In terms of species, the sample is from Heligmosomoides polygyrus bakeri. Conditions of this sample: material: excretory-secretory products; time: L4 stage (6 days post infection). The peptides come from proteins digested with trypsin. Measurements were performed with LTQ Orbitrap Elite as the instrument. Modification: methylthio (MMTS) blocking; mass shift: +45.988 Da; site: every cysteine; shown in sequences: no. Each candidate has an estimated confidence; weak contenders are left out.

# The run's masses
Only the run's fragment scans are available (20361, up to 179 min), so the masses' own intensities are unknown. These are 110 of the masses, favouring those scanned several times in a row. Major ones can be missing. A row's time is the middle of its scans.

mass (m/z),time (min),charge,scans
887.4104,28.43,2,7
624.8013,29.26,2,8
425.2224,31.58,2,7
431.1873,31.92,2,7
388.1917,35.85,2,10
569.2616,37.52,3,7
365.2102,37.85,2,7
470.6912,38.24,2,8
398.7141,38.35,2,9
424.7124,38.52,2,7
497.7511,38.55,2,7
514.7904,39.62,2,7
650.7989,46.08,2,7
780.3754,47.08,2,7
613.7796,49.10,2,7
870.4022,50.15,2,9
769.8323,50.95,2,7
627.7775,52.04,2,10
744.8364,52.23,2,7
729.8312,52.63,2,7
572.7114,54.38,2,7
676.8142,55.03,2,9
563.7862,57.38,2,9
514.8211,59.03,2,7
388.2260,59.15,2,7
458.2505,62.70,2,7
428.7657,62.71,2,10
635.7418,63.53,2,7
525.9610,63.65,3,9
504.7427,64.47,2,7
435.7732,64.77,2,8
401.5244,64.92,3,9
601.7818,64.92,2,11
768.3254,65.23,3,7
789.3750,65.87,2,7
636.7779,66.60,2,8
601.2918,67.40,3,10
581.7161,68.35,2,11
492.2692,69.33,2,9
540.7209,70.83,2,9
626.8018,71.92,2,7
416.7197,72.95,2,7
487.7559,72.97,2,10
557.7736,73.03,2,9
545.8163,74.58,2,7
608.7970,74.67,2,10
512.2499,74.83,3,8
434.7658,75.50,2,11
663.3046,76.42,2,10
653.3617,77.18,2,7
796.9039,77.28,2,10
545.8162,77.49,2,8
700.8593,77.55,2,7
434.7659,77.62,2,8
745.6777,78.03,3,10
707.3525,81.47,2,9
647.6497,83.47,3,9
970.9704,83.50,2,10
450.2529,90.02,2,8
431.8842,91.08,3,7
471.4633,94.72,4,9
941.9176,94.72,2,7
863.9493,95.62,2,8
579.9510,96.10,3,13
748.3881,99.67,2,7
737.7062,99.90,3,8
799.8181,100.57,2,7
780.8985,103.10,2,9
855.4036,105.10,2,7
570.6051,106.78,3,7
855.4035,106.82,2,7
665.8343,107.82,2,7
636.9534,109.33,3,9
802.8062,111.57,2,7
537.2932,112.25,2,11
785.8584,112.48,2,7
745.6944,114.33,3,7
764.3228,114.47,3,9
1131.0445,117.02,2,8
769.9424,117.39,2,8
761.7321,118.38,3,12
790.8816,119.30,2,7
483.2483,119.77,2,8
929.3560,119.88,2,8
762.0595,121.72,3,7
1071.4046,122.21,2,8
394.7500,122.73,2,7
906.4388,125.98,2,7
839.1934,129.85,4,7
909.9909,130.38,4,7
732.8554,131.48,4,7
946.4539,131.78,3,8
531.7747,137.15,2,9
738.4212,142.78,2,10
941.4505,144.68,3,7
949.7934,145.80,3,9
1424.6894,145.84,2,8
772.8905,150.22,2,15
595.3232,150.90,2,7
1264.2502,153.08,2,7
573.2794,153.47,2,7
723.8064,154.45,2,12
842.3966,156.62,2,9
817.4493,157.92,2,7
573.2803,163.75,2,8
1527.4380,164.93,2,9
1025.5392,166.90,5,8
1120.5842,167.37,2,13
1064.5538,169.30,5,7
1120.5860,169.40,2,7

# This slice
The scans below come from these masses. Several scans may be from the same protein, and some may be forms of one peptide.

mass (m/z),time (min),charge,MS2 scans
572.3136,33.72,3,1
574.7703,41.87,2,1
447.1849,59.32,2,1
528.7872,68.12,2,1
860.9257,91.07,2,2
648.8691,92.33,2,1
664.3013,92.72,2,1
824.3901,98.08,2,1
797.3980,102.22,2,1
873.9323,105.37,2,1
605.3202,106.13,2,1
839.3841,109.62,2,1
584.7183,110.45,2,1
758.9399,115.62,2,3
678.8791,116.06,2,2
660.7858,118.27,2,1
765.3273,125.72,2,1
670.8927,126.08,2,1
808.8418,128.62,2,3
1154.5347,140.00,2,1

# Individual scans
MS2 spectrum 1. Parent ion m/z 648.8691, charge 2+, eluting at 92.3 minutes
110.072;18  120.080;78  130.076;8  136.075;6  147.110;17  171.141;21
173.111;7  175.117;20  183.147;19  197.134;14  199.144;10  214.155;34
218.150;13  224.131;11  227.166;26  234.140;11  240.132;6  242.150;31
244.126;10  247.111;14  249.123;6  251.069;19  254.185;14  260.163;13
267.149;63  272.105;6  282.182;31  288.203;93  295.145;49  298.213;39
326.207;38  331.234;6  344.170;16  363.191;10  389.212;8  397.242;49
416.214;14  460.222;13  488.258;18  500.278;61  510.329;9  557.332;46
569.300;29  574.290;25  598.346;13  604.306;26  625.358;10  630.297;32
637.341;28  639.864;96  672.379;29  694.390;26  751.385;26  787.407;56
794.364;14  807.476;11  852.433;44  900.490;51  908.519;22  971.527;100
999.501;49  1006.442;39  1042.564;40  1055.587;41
Fragment assignments: 147.110 [y1 +K], 218.150 [y2 +A], 331.234 [y3 +L], 557.332 [y5 +PE], 694.390 [y6 +H], 807.476 [y7 +L], 908.519 [y8 +T], 1055.587 [y9 +F], 242.150 [b2 +QL], 214.155 [a2], 639.864 [precursor-H2O^2+], 110.072 [imm(H)], 120.080 [imm(F)]
Candidate: QLFTLHPELAK - 99%
Protein: GLOBIN domain-containing protein (HPBE_LOCUS14405, A0A183G022)
Likely also present: FFFTNHPDLR (2+), giving 288.203 [y2], 295.145 [b2], 637.341 [y5], 751.385 [y6], 794.364 [b6], 852.433 [y7], 999.501 [y8], 1006.442 [b8]

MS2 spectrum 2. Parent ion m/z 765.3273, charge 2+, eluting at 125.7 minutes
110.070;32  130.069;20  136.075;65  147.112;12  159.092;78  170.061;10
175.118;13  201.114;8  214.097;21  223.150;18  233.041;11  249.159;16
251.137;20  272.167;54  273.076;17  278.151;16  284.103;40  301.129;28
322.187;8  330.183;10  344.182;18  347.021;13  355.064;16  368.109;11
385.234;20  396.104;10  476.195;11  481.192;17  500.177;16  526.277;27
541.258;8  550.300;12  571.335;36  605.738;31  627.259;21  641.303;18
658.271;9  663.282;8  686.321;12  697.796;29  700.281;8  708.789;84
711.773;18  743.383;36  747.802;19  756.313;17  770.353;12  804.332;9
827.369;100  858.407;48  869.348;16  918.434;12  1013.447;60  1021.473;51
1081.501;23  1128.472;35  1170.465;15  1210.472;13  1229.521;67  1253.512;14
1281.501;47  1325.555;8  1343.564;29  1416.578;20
Fragment assignments: 175.118 [y1 +R], 322.187 [y2 +F], 526.277 [y4 +GF], 641.303 [y5 +D], 770.353 [y6 +E], 827.369 [y7 +G], 1013.447 [y8 +W], 1128.472 [y9 +D], 1229.521 [y10 +T], 1343.564 [y11 +N], 301.129 [b2 +WN], 1325.555 [y11-H2O], 663.282 [y11-H2O^2+], 284.103 [b2-NH3], 500.177 [b4-NH3], 756.313 [precursor-H2O^2+], 159.092 [imm(W)]
Candidate: WNTDWGEDGFFR - 99%
Protein: Pept_C1 domain-containing protein (A0A8L8KQY9)

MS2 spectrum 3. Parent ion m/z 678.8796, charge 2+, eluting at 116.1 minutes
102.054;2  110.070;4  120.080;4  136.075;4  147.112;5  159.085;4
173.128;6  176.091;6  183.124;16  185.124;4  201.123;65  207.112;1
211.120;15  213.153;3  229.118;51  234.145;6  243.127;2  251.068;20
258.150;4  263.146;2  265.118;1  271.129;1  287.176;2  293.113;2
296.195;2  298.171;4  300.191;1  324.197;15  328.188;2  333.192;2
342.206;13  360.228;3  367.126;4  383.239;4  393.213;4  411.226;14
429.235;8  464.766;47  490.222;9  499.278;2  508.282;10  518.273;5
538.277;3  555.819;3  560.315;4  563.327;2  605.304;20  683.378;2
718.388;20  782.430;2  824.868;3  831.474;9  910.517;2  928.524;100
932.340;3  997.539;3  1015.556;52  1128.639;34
Fragment assignments: 147.112 [y1 +K], 333.192 [y2 +W], 518.273 [y4 +QG], 605.304 [y5 +S], 718.388 [y6 +L], 831.474 [y7 +L], 928.524 [y8 +P], 464.766 [y8^2+], 1015.556 [y9 +S], 508.282 [y9^2+], 1128.639 [y10 +L], 229.118 [b2 +EV], 342.206 [b3 +L], 429.235 [b4 +S], 910.517 [y8-H2O], 997.539 [y9-H2O], 499.278 [y9-H2O^2+], 555.819 [y10-H2O^2+], 411.226 [b4-H2O], 102.054 [a1], 201.123 [a2], 300.191 [int. VLS]
Candidate: EVLSPLLSQGWK - 99%
Protein: 4a-hydroxytetrahydrobiopterin dehydratase (HPBE_LOCUS15030, A0A183G1G3)

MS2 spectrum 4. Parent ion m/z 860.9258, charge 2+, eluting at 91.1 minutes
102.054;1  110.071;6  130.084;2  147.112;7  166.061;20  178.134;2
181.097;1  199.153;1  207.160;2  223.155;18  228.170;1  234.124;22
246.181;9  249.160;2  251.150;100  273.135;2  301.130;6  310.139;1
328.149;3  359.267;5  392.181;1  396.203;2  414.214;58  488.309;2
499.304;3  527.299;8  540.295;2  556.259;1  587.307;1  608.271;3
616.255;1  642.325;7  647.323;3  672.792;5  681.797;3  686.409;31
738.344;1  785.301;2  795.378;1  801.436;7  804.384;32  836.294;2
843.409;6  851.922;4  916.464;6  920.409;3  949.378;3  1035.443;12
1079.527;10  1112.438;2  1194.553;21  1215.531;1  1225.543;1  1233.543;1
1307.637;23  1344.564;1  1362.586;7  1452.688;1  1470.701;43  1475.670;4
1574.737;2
Fragment assignments: 147.112 [y1 +K], 246.181 [y2 +V], 1194.553 [y10], 1307.637 [y11 +I], 301.130 [b2 +HY], 414.214 [b3 +L], 527.299 [b4 +I], 1475.670 [b12], 738.344 [b12^2+], 1574.737 [b13 +V], 228.170 [y2-H2O], 396.203 [b3-H2O], 273.135 [a2], 499.304 [a4], 851.922 [precursor-H2O^2+], 102.054 [imm(E)], 110.071 [imm(H)]
Candidate: HYLIEEKLCENGVK - 50%
Protein: SH3 domain-containing protein (HPBE_LOCUS24345, A0A183GNS6), if the peptide is right

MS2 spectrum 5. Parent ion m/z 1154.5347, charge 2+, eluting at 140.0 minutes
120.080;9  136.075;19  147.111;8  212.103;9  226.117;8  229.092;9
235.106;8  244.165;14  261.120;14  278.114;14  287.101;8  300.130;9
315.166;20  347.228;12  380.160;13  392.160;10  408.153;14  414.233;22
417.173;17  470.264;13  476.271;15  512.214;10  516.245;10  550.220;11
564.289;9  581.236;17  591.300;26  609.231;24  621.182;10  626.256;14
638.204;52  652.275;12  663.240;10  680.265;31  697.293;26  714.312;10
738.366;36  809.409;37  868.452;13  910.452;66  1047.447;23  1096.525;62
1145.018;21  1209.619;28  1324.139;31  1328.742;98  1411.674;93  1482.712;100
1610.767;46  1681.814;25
Fragment assignments: 147.111 [y1 +K], 347.228 [y3 +TV], 476.271 [y4 +E], 591.300 [y5 +D], 738.366 [y6 +F], 809.409 [y7 +A], 910.452 [y8 +T], 1096.525 [y9 +W], 1209.619 [y10 +L], 1411.674 [y12 +SD], 1482.712 [y13 +A], 1610.767 [y14 +Q], 1681.814 [y15 +A], 235.106 [b2 +FS], 512.214 [b4 +YN], 626.256 [b5 +N], 697.293 [b6 +A], 380.160 [b3-H2O], 609.231 [b5-NH3], 680.265 [b6-NH3], 1145.018 [precursor-H2O^2+], 229.092 [int. NN], 278.114 [int. YN], 300.130 [int. NNA], 516.245 [int. DLWT], 120.080 [imm(F)], 136.075 [imm(Y)]
Candidate: FSYNNAQASDLWTAFDETVK as its M+1 isotope - 99%
Protein: Peptidase_M1 domain-containing protein (HPBE_LOCUS7905, A0A3P7Z8T6)

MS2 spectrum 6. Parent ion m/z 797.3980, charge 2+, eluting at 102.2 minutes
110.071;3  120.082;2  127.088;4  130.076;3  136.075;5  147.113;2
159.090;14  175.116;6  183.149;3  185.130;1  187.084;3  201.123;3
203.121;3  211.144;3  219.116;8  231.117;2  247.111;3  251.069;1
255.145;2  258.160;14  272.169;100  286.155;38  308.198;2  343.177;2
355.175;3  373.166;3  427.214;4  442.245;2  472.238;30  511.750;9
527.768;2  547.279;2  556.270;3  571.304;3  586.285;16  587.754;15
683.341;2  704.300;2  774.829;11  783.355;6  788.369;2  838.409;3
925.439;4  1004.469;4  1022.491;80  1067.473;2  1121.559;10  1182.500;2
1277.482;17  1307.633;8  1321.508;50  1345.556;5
Fragment assignments: 147.113 [y1 +K], 838.409 [y8], 925.439 [y9 +S], 1022.491 [y10 +P], 511.750 [y10^2+], 1121.559 [y11 +V], 1307.633 [y12 +W], 286.155 [b2 +VW], 472.238 [b3 +W], 571.304 [b4 +V], 258.160 [a2], 373.166 [int. WW], 136.075 [imm(Y)], 159.090 [imm(W)]
Candidate: VWWVPSGGNYQATK as its M+1 isotope - 90%
Protein: Cystatin domain-containing protein (HPBE_LOCUS20462, A0A183GDW0)

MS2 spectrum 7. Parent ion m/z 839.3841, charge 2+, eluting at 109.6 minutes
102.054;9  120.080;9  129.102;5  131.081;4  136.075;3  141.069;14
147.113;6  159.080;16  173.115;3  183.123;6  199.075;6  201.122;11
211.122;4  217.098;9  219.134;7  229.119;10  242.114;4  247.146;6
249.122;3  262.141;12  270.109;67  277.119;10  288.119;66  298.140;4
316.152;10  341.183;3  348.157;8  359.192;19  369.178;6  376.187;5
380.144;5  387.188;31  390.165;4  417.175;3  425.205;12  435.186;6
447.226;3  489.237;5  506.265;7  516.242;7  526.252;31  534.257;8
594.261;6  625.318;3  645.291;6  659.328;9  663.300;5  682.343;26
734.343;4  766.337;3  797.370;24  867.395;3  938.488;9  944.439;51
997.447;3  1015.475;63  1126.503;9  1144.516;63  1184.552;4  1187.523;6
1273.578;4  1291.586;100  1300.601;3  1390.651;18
Fragment assignments: 147.113 [y1 +K], 262.141 [y2 +D], 425.205 [y3 +Y], 526.252 [y4 +T], 625.318 [y5 +V], 682.343 [y6 +G], 797.370 [y7 +D], 944.439 [y8 +F], 1015.475 [y9 +A], 1144.516 [y10 +E], 1291.586 [y11 +F], 1390.651 [y12 +V], 288.119 [b3 +ASE], 387.188 [b4 +V], 534.257 [b5 +F], 663.300 [b6 +E], 734.343 [b7 +A], 129.102 [y1-H2O], 1126.503 [y10-H2O], 1273.578 [y11-H2O], 270.109 [b3-H2O], 369.178 [b4-H2O], 516.242 [b5-H2O], 645.291 [b6-H2O], 131.081 [a2], 359.192 [a4], 506.265 [a5], 201.122 [int. VT], 229.119 [int. EV], 247.146 [int. VF], 249.122 [int. FE-CO], 277.119 [int. FE], 298.140 [int. SEV-H2O], 316.152 [int. SEV], 348.157 [int. FEA], 376.187 [int. EVF], 380.144 [int. TYD], 447.226 [int. VFEA], 102.054 [imm(E)], 120.080 [imm(F)], 136.075 [imm(Y)]
Candidate: ASEVFEAFDGVTYDK - 99%
Protein: Peptidase_M1 domain-containing protein (HPBE_LOCUS7905, A0A3P7Z8T6)

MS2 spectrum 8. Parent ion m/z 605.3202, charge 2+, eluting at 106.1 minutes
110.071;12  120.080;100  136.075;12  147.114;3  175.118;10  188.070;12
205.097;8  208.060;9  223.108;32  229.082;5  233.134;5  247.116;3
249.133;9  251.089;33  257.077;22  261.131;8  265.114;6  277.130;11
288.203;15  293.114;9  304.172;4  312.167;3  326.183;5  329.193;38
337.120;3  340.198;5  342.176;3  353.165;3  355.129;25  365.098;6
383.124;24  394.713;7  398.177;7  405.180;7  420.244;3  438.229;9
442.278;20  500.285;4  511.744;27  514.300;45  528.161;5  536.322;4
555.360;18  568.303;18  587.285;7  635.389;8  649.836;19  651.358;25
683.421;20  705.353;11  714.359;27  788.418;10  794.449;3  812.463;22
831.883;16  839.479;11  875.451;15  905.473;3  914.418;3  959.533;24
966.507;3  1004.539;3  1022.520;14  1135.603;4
Fragment assignments: 175.118 [y1 +R], 329.193 [y3 +PG], 442.278 [y4 +L], 555.360 [y5 +L], 683.421 [y6 +Q], 812.463 [y7 +E], 959.533 [y8 +F], 312.167 [y3-NH3], 794.449 [y7-H2O], 223.108 [a2], 405.180 [int. FEQ], 120.080 [imm(F)], 136.075 [imm(Y)]
Candidate: SYFEQLLPGR - 90%
Protein: Radical SAM protein (HPBE_LOCUS16503, A0A183G4P0)

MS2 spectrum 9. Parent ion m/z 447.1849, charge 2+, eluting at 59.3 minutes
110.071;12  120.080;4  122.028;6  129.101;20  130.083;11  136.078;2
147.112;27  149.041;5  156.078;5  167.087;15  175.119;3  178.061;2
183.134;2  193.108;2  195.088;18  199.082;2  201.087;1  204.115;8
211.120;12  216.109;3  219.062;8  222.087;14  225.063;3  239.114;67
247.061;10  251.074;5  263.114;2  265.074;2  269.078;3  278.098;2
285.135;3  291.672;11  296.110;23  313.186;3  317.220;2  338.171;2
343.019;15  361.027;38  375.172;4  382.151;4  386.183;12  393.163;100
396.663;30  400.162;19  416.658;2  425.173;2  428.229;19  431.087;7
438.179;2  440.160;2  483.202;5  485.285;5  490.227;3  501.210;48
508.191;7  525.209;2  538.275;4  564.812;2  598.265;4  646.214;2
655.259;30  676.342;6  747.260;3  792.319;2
Fragment assignments: 147.112 [y1 +K], 296.110 [y2 +C], 393.163 [y3 +P], 508.191 [y4 +D], 655.259 [y5 +F], 792.319 [y6 +H], 396.663 [y6^2+], 239.114 [b2 +TH], 386.183 [b3 +F], 501.210 [b4 +D], 598.265 [b5 +P], 747.260 [b6 +C], 129.101 [y1-H2O], 278.098 [y2-H2O], 483.202 [b4-H2O], 211.120 [a2], 438.179 [precursor-H2O^2+], 285.135 [int. HF], 400.162 [int. HFD], 110.071 [imm(H)], 120.080 [imm(F)]
Candidate: THFDPCK - 99%
Protein: Pept_C1 domain-containing protein (A0A8L8KQY9)

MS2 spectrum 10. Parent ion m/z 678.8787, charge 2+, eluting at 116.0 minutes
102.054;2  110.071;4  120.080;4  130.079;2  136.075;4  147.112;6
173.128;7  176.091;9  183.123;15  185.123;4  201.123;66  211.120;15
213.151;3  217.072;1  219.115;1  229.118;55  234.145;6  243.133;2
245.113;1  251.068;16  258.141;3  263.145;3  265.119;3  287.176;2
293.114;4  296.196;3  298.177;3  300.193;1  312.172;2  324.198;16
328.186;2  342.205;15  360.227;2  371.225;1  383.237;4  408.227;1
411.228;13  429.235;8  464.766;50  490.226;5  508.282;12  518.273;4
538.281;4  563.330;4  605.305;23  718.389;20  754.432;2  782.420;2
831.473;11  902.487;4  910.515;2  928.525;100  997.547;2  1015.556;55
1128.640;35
Same precursor as scan 3 and at about the same time. The peaks in common include that scan's y5, y6, y7, y8, y8^2+, y9, y9^2+ and y10.
Fragment assignments: 147.112 [y1 +K], 518.273 [y4 +QGW], 605.305 [y5 +S], 718.389 [y6 +L], 831.473 [y7 +L], 928.525 [y8 +P], 464.766 [y8^2+], 1015.556 [y9 +S], 508.282 [y9^2+], 1128.640 [y10 +L], 229.118 [b2 +EV], 342.205 [b3 +L], 429.235 [b4 +S], 910.515 [y8-H2O], 997.547 [y9-H2O], 411.228 [b4-H2O], 102.054 [a1], 201.123 [a2], 298.177 [int. LSP], 300.193 [int. VLS]
Candidate: EVLSPLLSQGWK - 99%
Protein: 4a-hydroxytetrahydrobiopterin dehydratase (HPBE_LOCUS15030, A0A183G1G3)

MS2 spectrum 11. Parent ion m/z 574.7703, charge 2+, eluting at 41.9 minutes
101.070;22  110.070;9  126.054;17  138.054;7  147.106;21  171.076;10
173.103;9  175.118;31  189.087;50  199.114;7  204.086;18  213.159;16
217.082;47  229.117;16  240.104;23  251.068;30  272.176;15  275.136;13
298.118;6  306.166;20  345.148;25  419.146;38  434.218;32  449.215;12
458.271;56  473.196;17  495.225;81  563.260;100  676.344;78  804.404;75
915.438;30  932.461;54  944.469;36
Fragment assignments: 175.118 [y1 +R], 434.218 [y3 +QM], 563.260 [y4 +E], 676.344 [y5 +I], 804.404 [y6 +Q], 932.461 [y7 +Q], 217.082 [b2 +SE], 473.196 [b4 +QQ], 915.438 [y7-NH3], 189.087 [a2], 101.070 [imm(Q)]
Candidate: SEQQIEQMR - 99%
Protein: ERAP1_C domain-containing protein (HPBE_LOCUS16635, A0A183G4Z1)

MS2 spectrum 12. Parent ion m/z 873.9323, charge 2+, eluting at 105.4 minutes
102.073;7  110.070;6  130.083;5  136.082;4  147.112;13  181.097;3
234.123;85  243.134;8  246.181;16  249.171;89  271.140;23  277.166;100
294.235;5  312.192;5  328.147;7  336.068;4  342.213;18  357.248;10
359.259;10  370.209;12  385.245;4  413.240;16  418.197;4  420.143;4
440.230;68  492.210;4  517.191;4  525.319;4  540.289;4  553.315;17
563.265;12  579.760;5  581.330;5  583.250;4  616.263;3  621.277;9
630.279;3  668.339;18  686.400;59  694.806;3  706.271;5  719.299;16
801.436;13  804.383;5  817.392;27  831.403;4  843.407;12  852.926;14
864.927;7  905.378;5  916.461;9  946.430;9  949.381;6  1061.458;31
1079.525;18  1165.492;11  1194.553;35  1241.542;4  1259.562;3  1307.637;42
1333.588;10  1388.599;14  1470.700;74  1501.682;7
Fragment assignments: none
Candidate: unassigned

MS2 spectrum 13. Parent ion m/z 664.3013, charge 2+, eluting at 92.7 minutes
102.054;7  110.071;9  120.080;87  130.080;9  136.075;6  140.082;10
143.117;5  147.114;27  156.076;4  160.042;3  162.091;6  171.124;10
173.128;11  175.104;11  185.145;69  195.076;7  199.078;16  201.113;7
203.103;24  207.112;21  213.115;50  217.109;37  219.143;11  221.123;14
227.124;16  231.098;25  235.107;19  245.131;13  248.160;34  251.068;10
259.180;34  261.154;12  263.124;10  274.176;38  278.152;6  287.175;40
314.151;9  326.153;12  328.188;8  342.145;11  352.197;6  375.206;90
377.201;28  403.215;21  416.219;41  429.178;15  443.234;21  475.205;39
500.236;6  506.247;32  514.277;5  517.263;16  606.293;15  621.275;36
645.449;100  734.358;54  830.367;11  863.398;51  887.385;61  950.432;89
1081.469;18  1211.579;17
Fragment assignments: 147.114 [y1 +K], 278.152 [y2 +M], 375.206 [y3 +P], 506.247 [y4 +M], 621.275 [y5 +D], 734.358 [y6 +I], 863.398 [y7 +E], 950.432 [y8 +S], 231.098 [b2 +ET], 102.054 [a1], 203.103 [a2], 120.080 [imm(F)]
Candidate: ETFSEIDMPMK - 99%
Protein: GLOBIN domain-containing protein (HPBE_LOCUS14405, A0A183G022)

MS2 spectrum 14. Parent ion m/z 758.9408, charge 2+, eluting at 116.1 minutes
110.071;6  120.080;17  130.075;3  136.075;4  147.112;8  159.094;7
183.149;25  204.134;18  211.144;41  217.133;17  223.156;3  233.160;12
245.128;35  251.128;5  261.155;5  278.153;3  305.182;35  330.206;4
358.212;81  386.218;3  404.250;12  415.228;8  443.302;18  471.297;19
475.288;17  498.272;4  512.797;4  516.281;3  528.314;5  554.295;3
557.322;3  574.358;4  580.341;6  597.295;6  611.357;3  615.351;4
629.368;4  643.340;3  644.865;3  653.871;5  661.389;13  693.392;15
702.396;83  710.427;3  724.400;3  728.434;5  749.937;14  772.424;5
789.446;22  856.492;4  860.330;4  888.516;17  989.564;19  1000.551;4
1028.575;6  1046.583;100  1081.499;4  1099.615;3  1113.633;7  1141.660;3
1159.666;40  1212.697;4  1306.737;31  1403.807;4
Fragment assignments: 147.112 [y1 +K], 204.134 [y2 +G], 305.182 [y3 +T], 404.250 [y4 +V], 475.288 [y5 +A], 574.358 [y6 +V], 661.389 [y7 +S], 789.446 [y8 +Q], 888.516 [y9 +V], 989.564 [y10 +T], 1046.583 [y11 +G], 1159.666 [y12 +I], 580.341 [y12^2+], 1306.737 [y13 +F], 653.871 [y13^2+], 702.396 [y14^2+ +P], 211.144 [b2 +LP], 358.212 [b3 +F], 471.297 [b4 +I], 528.314 [b5 +G], 629.368 [b6 +T], 728.434 [b7 +V], 856.492 [b8 +Q], 1113.633 [b11 +SVA], 1212.697 [b12 +V], 557.322 [y6-NH3], 772.424 [y8-NH3], 386.218 [y8-H2O^2+], 1028.575 [y11-H2O], 1141.660 [y12-H2O], 644.865 [y13-H2O^2+], 693.392 [y14-H2O^2+], 611.357 [b6-H2O], 710.427 [b7-H2O], 183.149 [a2], 443.302 [a4], 749.937 [precursor-H2O^2+], 217.133 [int. PF-CO], 245.128 [int. PF], 516.281 [int. PFIGT], 615.351 [int. PFIGTV], 120.080 [imm(F)]
Candidate: LPFIGTVQSVAVTGK - 99%
Protein: Transthyretin-like family protein (HPBE_LOCUS12857, A0A183FWM6)

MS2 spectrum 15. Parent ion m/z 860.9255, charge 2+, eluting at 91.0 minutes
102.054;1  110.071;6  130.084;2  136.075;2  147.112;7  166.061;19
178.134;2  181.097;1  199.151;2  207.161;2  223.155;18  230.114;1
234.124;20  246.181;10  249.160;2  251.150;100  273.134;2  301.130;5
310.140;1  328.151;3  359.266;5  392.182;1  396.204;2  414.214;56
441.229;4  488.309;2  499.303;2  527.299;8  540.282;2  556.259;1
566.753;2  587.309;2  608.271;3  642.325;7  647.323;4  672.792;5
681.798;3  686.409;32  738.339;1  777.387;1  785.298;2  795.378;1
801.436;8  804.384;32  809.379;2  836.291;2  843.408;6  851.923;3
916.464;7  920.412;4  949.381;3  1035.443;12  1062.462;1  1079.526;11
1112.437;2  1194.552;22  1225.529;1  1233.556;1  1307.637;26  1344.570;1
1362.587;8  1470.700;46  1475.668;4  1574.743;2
Fragment assignments: 147.112 [y1 +K], 246.181 [y2 +V], 1194.552 [y10], 1307.637 [y11 +I], 301.130 [b2 +HY], 414.214 [b3 +L], 527.299 [b4 +I], 1475.668 [b12], 738.339 [b12^2+], 1574.743 [b13 +V], 396.204 [b3-H2O], 273.134 [a2], 499.303 [a4], 851.923 [precursor-H2O^2+], 102.054 [imm(E)], 110.071 [imm(H)], 136.075 [imm(Y)]
Candidate: HYLIEEKLCENGVK - 45%
Protein: SH3 domain-containing protein (HPBE_LOCUS24345, A0A183GNS6), if the peptide is right

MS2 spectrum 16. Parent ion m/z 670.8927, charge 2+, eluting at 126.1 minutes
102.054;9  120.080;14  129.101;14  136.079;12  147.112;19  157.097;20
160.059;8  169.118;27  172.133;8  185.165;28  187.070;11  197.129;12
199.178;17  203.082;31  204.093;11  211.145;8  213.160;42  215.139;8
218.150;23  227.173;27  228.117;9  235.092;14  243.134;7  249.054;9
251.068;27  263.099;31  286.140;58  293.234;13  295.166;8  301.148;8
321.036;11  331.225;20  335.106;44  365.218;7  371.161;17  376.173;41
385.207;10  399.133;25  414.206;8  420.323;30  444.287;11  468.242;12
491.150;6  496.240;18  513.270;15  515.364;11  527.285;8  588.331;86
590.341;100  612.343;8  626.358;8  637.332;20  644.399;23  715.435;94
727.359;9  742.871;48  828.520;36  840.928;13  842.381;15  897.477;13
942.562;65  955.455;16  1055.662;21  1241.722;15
Fragment assignments: 147.112 [y1 +K], 218.150 [y2 +A], 515.364 [y5 +ALI], 644.399 [y6 +E], 715.435 [y7 +A], 828.520 [y8 +I], 942.562 [y9 +N], 1055.662 [y10 +L], 1241.722 [y12 +GE], 157.097 [b2 +VG], 286.140 [b3 +E], 513.270 [b5 +LN], 626.358 [b6 +I], 897.477 [b9 +AEA], 612.343 [y12-H2O^2+], 496.240 [b5-NH3], 129.101 [a2], 385.207 [int. IAEA], 102.054 [imm(E)]
Candidate: VGELNIAEALIAK - 99%
Protein: Staphylococcal nuclease domain-containing protein 1 (A0A183FE22)

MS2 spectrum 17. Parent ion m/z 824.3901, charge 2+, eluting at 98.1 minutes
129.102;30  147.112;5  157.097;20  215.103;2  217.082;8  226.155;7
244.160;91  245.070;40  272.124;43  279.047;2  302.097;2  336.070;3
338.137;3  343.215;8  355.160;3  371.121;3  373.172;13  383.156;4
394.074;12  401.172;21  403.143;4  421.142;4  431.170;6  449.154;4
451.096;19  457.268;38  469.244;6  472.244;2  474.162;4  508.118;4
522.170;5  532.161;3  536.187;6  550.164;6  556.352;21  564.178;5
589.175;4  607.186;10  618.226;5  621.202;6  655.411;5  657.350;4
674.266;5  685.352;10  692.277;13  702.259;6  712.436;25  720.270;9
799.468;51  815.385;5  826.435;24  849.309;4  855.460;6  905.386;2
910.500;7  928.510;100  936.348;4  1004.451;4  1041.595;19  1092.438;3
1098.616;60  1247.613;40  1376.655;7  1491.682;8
Fragment assignments: 147.112 [y1 +K], 556.352 [y6], 655.411 [y7 +V], 712.436 [y8 +G], 799.468 [y9 +S], 928.510 [y10 +E], 1041.595 [y11 +I], 1098.616 [y12 +G], 1247.613 [y13 +C], 1376.655 [y14 +E], 1491.682 [y15 +D], 157.097 [b2 +GV], 272.124 [b3 +D], 401.172 [b4 +E], 550.164 [b5 +C], 607.186 [b6 +G], 720.270 [b7 +I], 849.309 [b8 +E], 936.348 [b9 +S], 1092.438 [b11 +GV], 226.155 [y2-H2O], 910.500 [y10-H2O], 383.156 [b4-H2O], 589.175 [b6-H2O], 702.259 [b7-H2O], 129.102 [a2], 373.172 [a4], 522.170 [a5], 692.277 [a7], 815.385 [precursor-H2O^2+], 215.103 [int. VD], 217.082 [int. ES], 279.047 [int. EC], 336.070 [int. ECG], 394.074 [int. DEC], 449.154 [int. ECGI], 451.096 [int. DECG]
Candidate: GVDECGIESGVVGGVPK - 99%
Protein: Pept_C1 domain-containing protein (A0A8L8KQY9)

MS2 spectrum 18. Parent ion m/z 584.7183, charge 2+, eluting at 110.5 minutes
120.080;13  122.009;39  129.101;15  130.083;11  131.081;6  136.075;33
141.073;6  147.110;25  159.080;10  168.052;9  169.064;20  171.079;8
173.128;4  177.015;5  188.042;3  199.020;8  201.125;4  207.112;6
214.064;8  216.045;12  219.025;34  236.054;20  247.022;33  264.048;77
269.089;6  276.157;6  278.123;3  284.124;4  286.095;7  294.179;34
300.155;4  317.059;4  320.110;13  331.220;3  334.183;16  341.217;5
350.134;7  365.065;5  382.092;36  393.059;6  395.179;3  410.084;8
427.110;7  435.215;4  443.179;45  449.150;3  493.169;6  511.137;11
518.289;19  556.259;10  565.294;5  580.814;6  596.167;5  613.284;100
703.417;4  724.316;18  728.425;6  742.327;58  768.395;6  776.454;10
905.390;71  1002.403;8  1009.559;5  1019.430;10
Fragment assignments: 294.179 [y2 +FK], 443.179 [y3 +C], 556.259 [y4 +L], 613.284 [y5 +G], 742.327 [y6 +E], 905.390 [y7 +Y], 1019.430 [y8 +N], 264.048 [b2 +CN], 427.110 [b3 +Y], 129.101 [y1-H2O], 724.316 [y6-H2O], 1002.403 [y8-NH3], 247.022 [b2-NH3], 410.084 [b3-NH3], 122.009 [a1], 236.054 [a2], 300.155 [int. EGL], 320.110 [int. GLC], 350.134 [int. YEG], 449.150 [int. EGLC], 120.080 [imm(F)], 136.075 [imm(Y)]
Candidate: CNYEGLCFK - 99%
Protein: Transthyretin-like family protein (HPBE_LOCUS12857, A0A183FWM6)

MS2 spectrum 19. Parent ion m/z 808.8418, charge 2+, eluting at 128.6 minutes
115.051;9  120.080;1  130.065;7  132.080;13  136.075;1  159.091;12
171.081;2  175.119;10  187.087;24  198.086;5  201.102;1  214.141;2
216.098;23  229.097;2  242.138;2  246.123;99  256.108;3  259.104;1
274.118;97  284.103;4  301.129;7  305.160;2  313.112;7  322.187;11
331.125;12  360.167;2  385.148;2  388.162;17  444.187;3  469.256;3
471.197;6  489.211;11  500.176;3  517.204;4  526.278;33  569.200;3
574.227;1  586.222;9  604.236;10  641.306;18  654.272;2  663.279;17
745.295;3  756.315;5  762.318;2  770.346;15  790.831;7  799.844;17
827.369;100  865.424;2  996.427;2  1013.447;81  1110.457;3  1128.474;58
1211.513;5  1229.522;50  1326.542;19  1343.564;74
Against scan 2, this peptide measures about 87.03 Da heavier. Shared peaks include that scan's y4, y5, y6, y7, y8, y9, y10 and y11. Shifted by that mass: scan 2's b2 to 388.162 (b3 here).
Fragment assignments: 175.119 [y1 +R], 322.187 [y2 +F], 469.256 [y3 +F], 526.278 [y4 +G], 641.306 [y5 +D], 770.346 [y6 +E], 827.369 [y7 +G], 1013.447 [y8 +W], 1128.474 [y9 +D], 1229.522 [y10 +T], 1343.564 [y11 +N], 274.118 [b2 +SW], 388.162 [b3 +N], 489.211 [b4 +T], 604.236 [b5 +D], 305.160 [y2-NH3], 996.427 [y8-NH3], 1110.457 [y9-H2O], 1211.513 [y10-H2O], 1326.542 [y11-NH3], 663.279 [y11-H2O^2+], 756.315 [y12-H2O^2+], 256.108 [b2-H2O], 471.197 [b4-H2O], 586.222 [b5-H2O], 246.123 [a2], 360.167 [a3], 799.844 [precursor-H2O^2+], 198.086 [int. NT-H2O], 216.098 [int. NT], 301.129 [int. WN], 313.112 [int. NTD-H2O], 331.125 [int. NTD], 517.204 [int. WNTD], 120.080 [imm(F)], 159.091 [imm(W)]
Candidate: SWNTDWGEDGFFR - 99%
Protein: Pept_C1 domain-containing protein (A0A8L8KQY9)

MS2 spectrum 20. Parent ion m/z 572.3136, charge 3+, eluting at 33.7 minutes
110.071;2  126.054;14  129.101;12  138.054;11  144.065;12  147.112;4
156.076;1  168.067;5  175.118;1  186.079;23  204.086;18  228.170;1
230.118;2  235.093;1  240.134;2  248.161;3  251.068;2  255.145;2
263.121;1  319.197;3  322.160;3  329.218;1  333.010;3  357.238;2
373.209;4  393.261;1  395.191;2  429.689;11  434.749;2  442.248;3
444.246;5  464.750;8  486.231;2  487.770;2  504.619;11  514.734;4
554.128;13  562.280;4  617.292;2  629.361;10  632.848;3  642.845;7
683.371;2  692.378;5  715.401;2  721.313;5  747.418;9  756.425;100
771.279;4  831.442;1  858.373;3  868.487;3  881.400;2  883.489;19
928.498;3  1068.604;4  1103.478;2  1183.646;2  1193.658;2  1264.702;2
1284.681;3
Fragment assignments: none
Candidate: no reliable match

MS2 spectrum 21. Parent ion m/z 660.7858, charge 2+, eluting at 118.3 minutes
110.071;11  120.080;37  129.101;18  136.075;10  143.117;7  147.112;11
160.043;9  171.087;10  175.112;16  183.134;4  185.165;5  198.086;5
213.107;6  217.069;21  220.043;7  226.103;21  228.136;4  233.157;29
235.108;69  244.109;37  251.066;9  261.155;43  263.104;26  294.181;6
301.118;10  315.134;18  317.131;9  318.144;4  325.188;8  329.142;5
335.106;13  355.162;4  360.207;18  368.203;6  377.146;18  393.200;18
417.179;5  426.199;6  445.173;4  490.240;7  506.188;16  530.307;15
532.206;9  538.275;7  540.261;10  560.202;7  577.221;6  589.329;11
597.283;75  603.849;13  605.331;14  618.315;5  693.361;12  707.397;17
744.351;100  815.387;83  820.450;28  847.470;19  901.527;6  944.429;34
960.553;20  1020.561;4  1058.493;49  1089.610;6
Fragment assignments: 540.261 [y4], 597.283 [y5 +G], 744.351 [y6 +F], 815.387 [y7 +A], 944.429 [y8 +E], 263.104 [b2 +DF], 377.146 [b3 +N], 506.188 [b4 +E], 577.221 [b5 +A], 560.202 [b5-NH3], 235.108 [a2], 120.080 [imm(F)]
Candidate: DFNEAFGFMSR - 95%
Protein: 4a-hydroxytetrahydrobiopterin dehydratase (HPBE_LOCUS15030, A0A183G1G3)

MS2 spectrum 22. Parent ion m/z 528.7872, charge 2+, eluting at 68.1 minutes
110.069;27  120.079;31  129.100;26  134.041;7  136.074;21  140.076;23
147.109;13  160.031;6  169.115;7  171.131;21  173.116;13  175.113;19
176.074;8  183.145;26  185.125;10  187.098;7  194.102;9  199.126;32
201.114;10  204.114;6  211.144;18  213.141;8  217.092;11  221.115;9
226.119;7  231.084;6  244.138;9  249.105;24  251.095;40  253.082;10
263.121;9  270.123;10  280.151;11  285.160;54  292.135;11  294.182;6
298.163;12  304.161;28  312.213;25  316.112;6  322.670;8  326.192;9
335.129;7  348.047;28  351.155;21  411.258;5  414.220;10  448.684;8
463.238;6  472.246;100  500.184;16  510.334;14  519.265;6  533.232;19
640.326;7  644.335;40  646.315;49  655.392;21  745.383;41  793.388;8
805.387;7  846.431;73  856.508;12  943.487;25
Fragment assignments: 304.161 [y2 +ER], 533.232 [y4 +ND], 646.315 [y5 +L], 745.383 [y6 +V], 846.431 [y7 +T], 943.487 [y8 +P], 472.246 [y8^2+], 211.144 [b2 +LP], 411.258 [b4 +TV], 463.238 [y8-H2O^2+], 294.182 [b3-H2O], 640.326 [int. PTVLND]
Candidate: LPTVLNDER - 99%
Protein: GLOBIN domain-containing protein (HPBE_LOCUS14405, A0A183G022)

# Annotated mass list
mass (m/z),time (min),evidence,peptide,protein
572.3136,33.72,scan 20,no label,-
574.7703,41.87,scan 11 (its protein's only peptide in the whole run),SEQQIEQMR,ERAP1_C domain-containing protein (A0A183G4Z1) (rests on one peptide)
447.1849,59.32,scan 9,THFDPCK,Pept_C1 domain-containing protein (A0A8L8KQY9)
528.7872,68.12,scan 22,LPTVLNDER,GLOBIN domain-containing protein (A0A183G022)
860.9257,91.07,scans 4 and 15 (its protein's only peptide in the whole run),HYLIEEKLCENGVK (uncertain),"SH3 domain-containing protein (A0A183GNS6), if the peptide is right (rests on one peptide)"
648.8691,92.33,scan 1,QLFTLHPELAK,GLOBIN domain-containing protein (A0A183G022)
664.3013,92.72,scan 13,ETFSEIDMPMK,GLOBIN domain-containing protein (A0A183G022)
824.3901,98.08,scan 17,GVDECGIESGVVGGVPK,Pept_C1 domain-containing protein (A0A8L8KQY9)
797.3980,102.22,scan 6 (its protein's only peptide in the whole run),VWWVPSGGNYQATK as its M+1 isotope,Cystatin domain-containing protein (A0A183GDW0) (rests on one peptide)
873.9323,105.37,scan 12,no label,-
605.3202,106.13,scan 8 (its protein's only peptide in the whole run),SYFEQLLPGR,Radical SAM protein (A0A183G4P0) (rests on one peptide)
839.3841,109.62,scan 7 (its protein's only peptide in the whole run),ASEVFEAFDGVTYDK,Peptidase_M1 domain-containing protein (A0A3P7Z8T6) (rests on one peptide)
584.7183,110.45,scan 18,CNYEGLCFK,Transthyretin-like family protein (A0A183FWM6)
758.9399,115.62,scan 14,LPFIGTVQSVAVTGK,Transthyretin-like family protein (A0A183FWM6)
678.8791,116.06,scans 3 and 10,EVLSPLLSQGWK,4a-hydroxytetrahydrobiopterin dehydratase (A0A183G1G3)
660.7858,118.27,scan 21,DFNEAFGFMSR,4a-hydroxytetrahydrobiopterin dehydratase (A0A183G1G3)
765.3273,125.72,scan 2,WNTDWGEDGFFR,Pept_C1 domain-containing protein (A0A8L8KQY9)
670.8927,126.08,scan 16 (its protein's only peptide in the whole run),VGELNIAEALIAK,Staphylococcal nuclease domain-containing protein 1 (A0A183FE22) (rests on one peptide)
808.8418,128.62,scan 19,SWNTDWGEDGFFR,Pept_C1 domain-containing protein (A0A8L8KQY9)
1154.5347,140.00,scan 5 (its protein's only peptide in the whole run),FSYNNAQASDLWTAFDETVK as its M+1 isotope,Peptidase_M1 domain-containing protein (A0A3P7Z8T6) (rests on one peptide)

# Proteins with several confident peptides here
- Scans 1, 13 and 22: 3 peptides of GLOBIN domain-containing protein (HPBE_LOCUS14405, A0A183G022). These scans cover residues 27-37, 69-77 and 88-98 of its 143 residues.
- Scans 2, 9, 17 and 19: 4 peptides of Pept_C1 domain-containing protein (A0A8L8KQY9). These scans cover residues 170-176, 278-290 and 294-310 of its 317 residues.
- Scans 3, 10 and 21: 2 peptides of 4a-hydroxytetrahydrobiopterin dehydratase (HPBE_LOCUS15030, A0A183G1G3). These scans cover residues 11-22 and 38-48 of its 97 residues.
- Scans 5 and 7: 2 peptides of Peptidase_M1 domain-containing protein (HPBE_LOCUS7905, A0A3P7Z8T6). These scans cover residues 387-401 and 427-446 of its 587 residues.
- Scans 14 and 18: 2 peptides of Transthyretin-like family protein (HPBE_LOCUS12857, A0A183FWM6). These scans cover residues 16-30 and 89-97 of its 138 residues.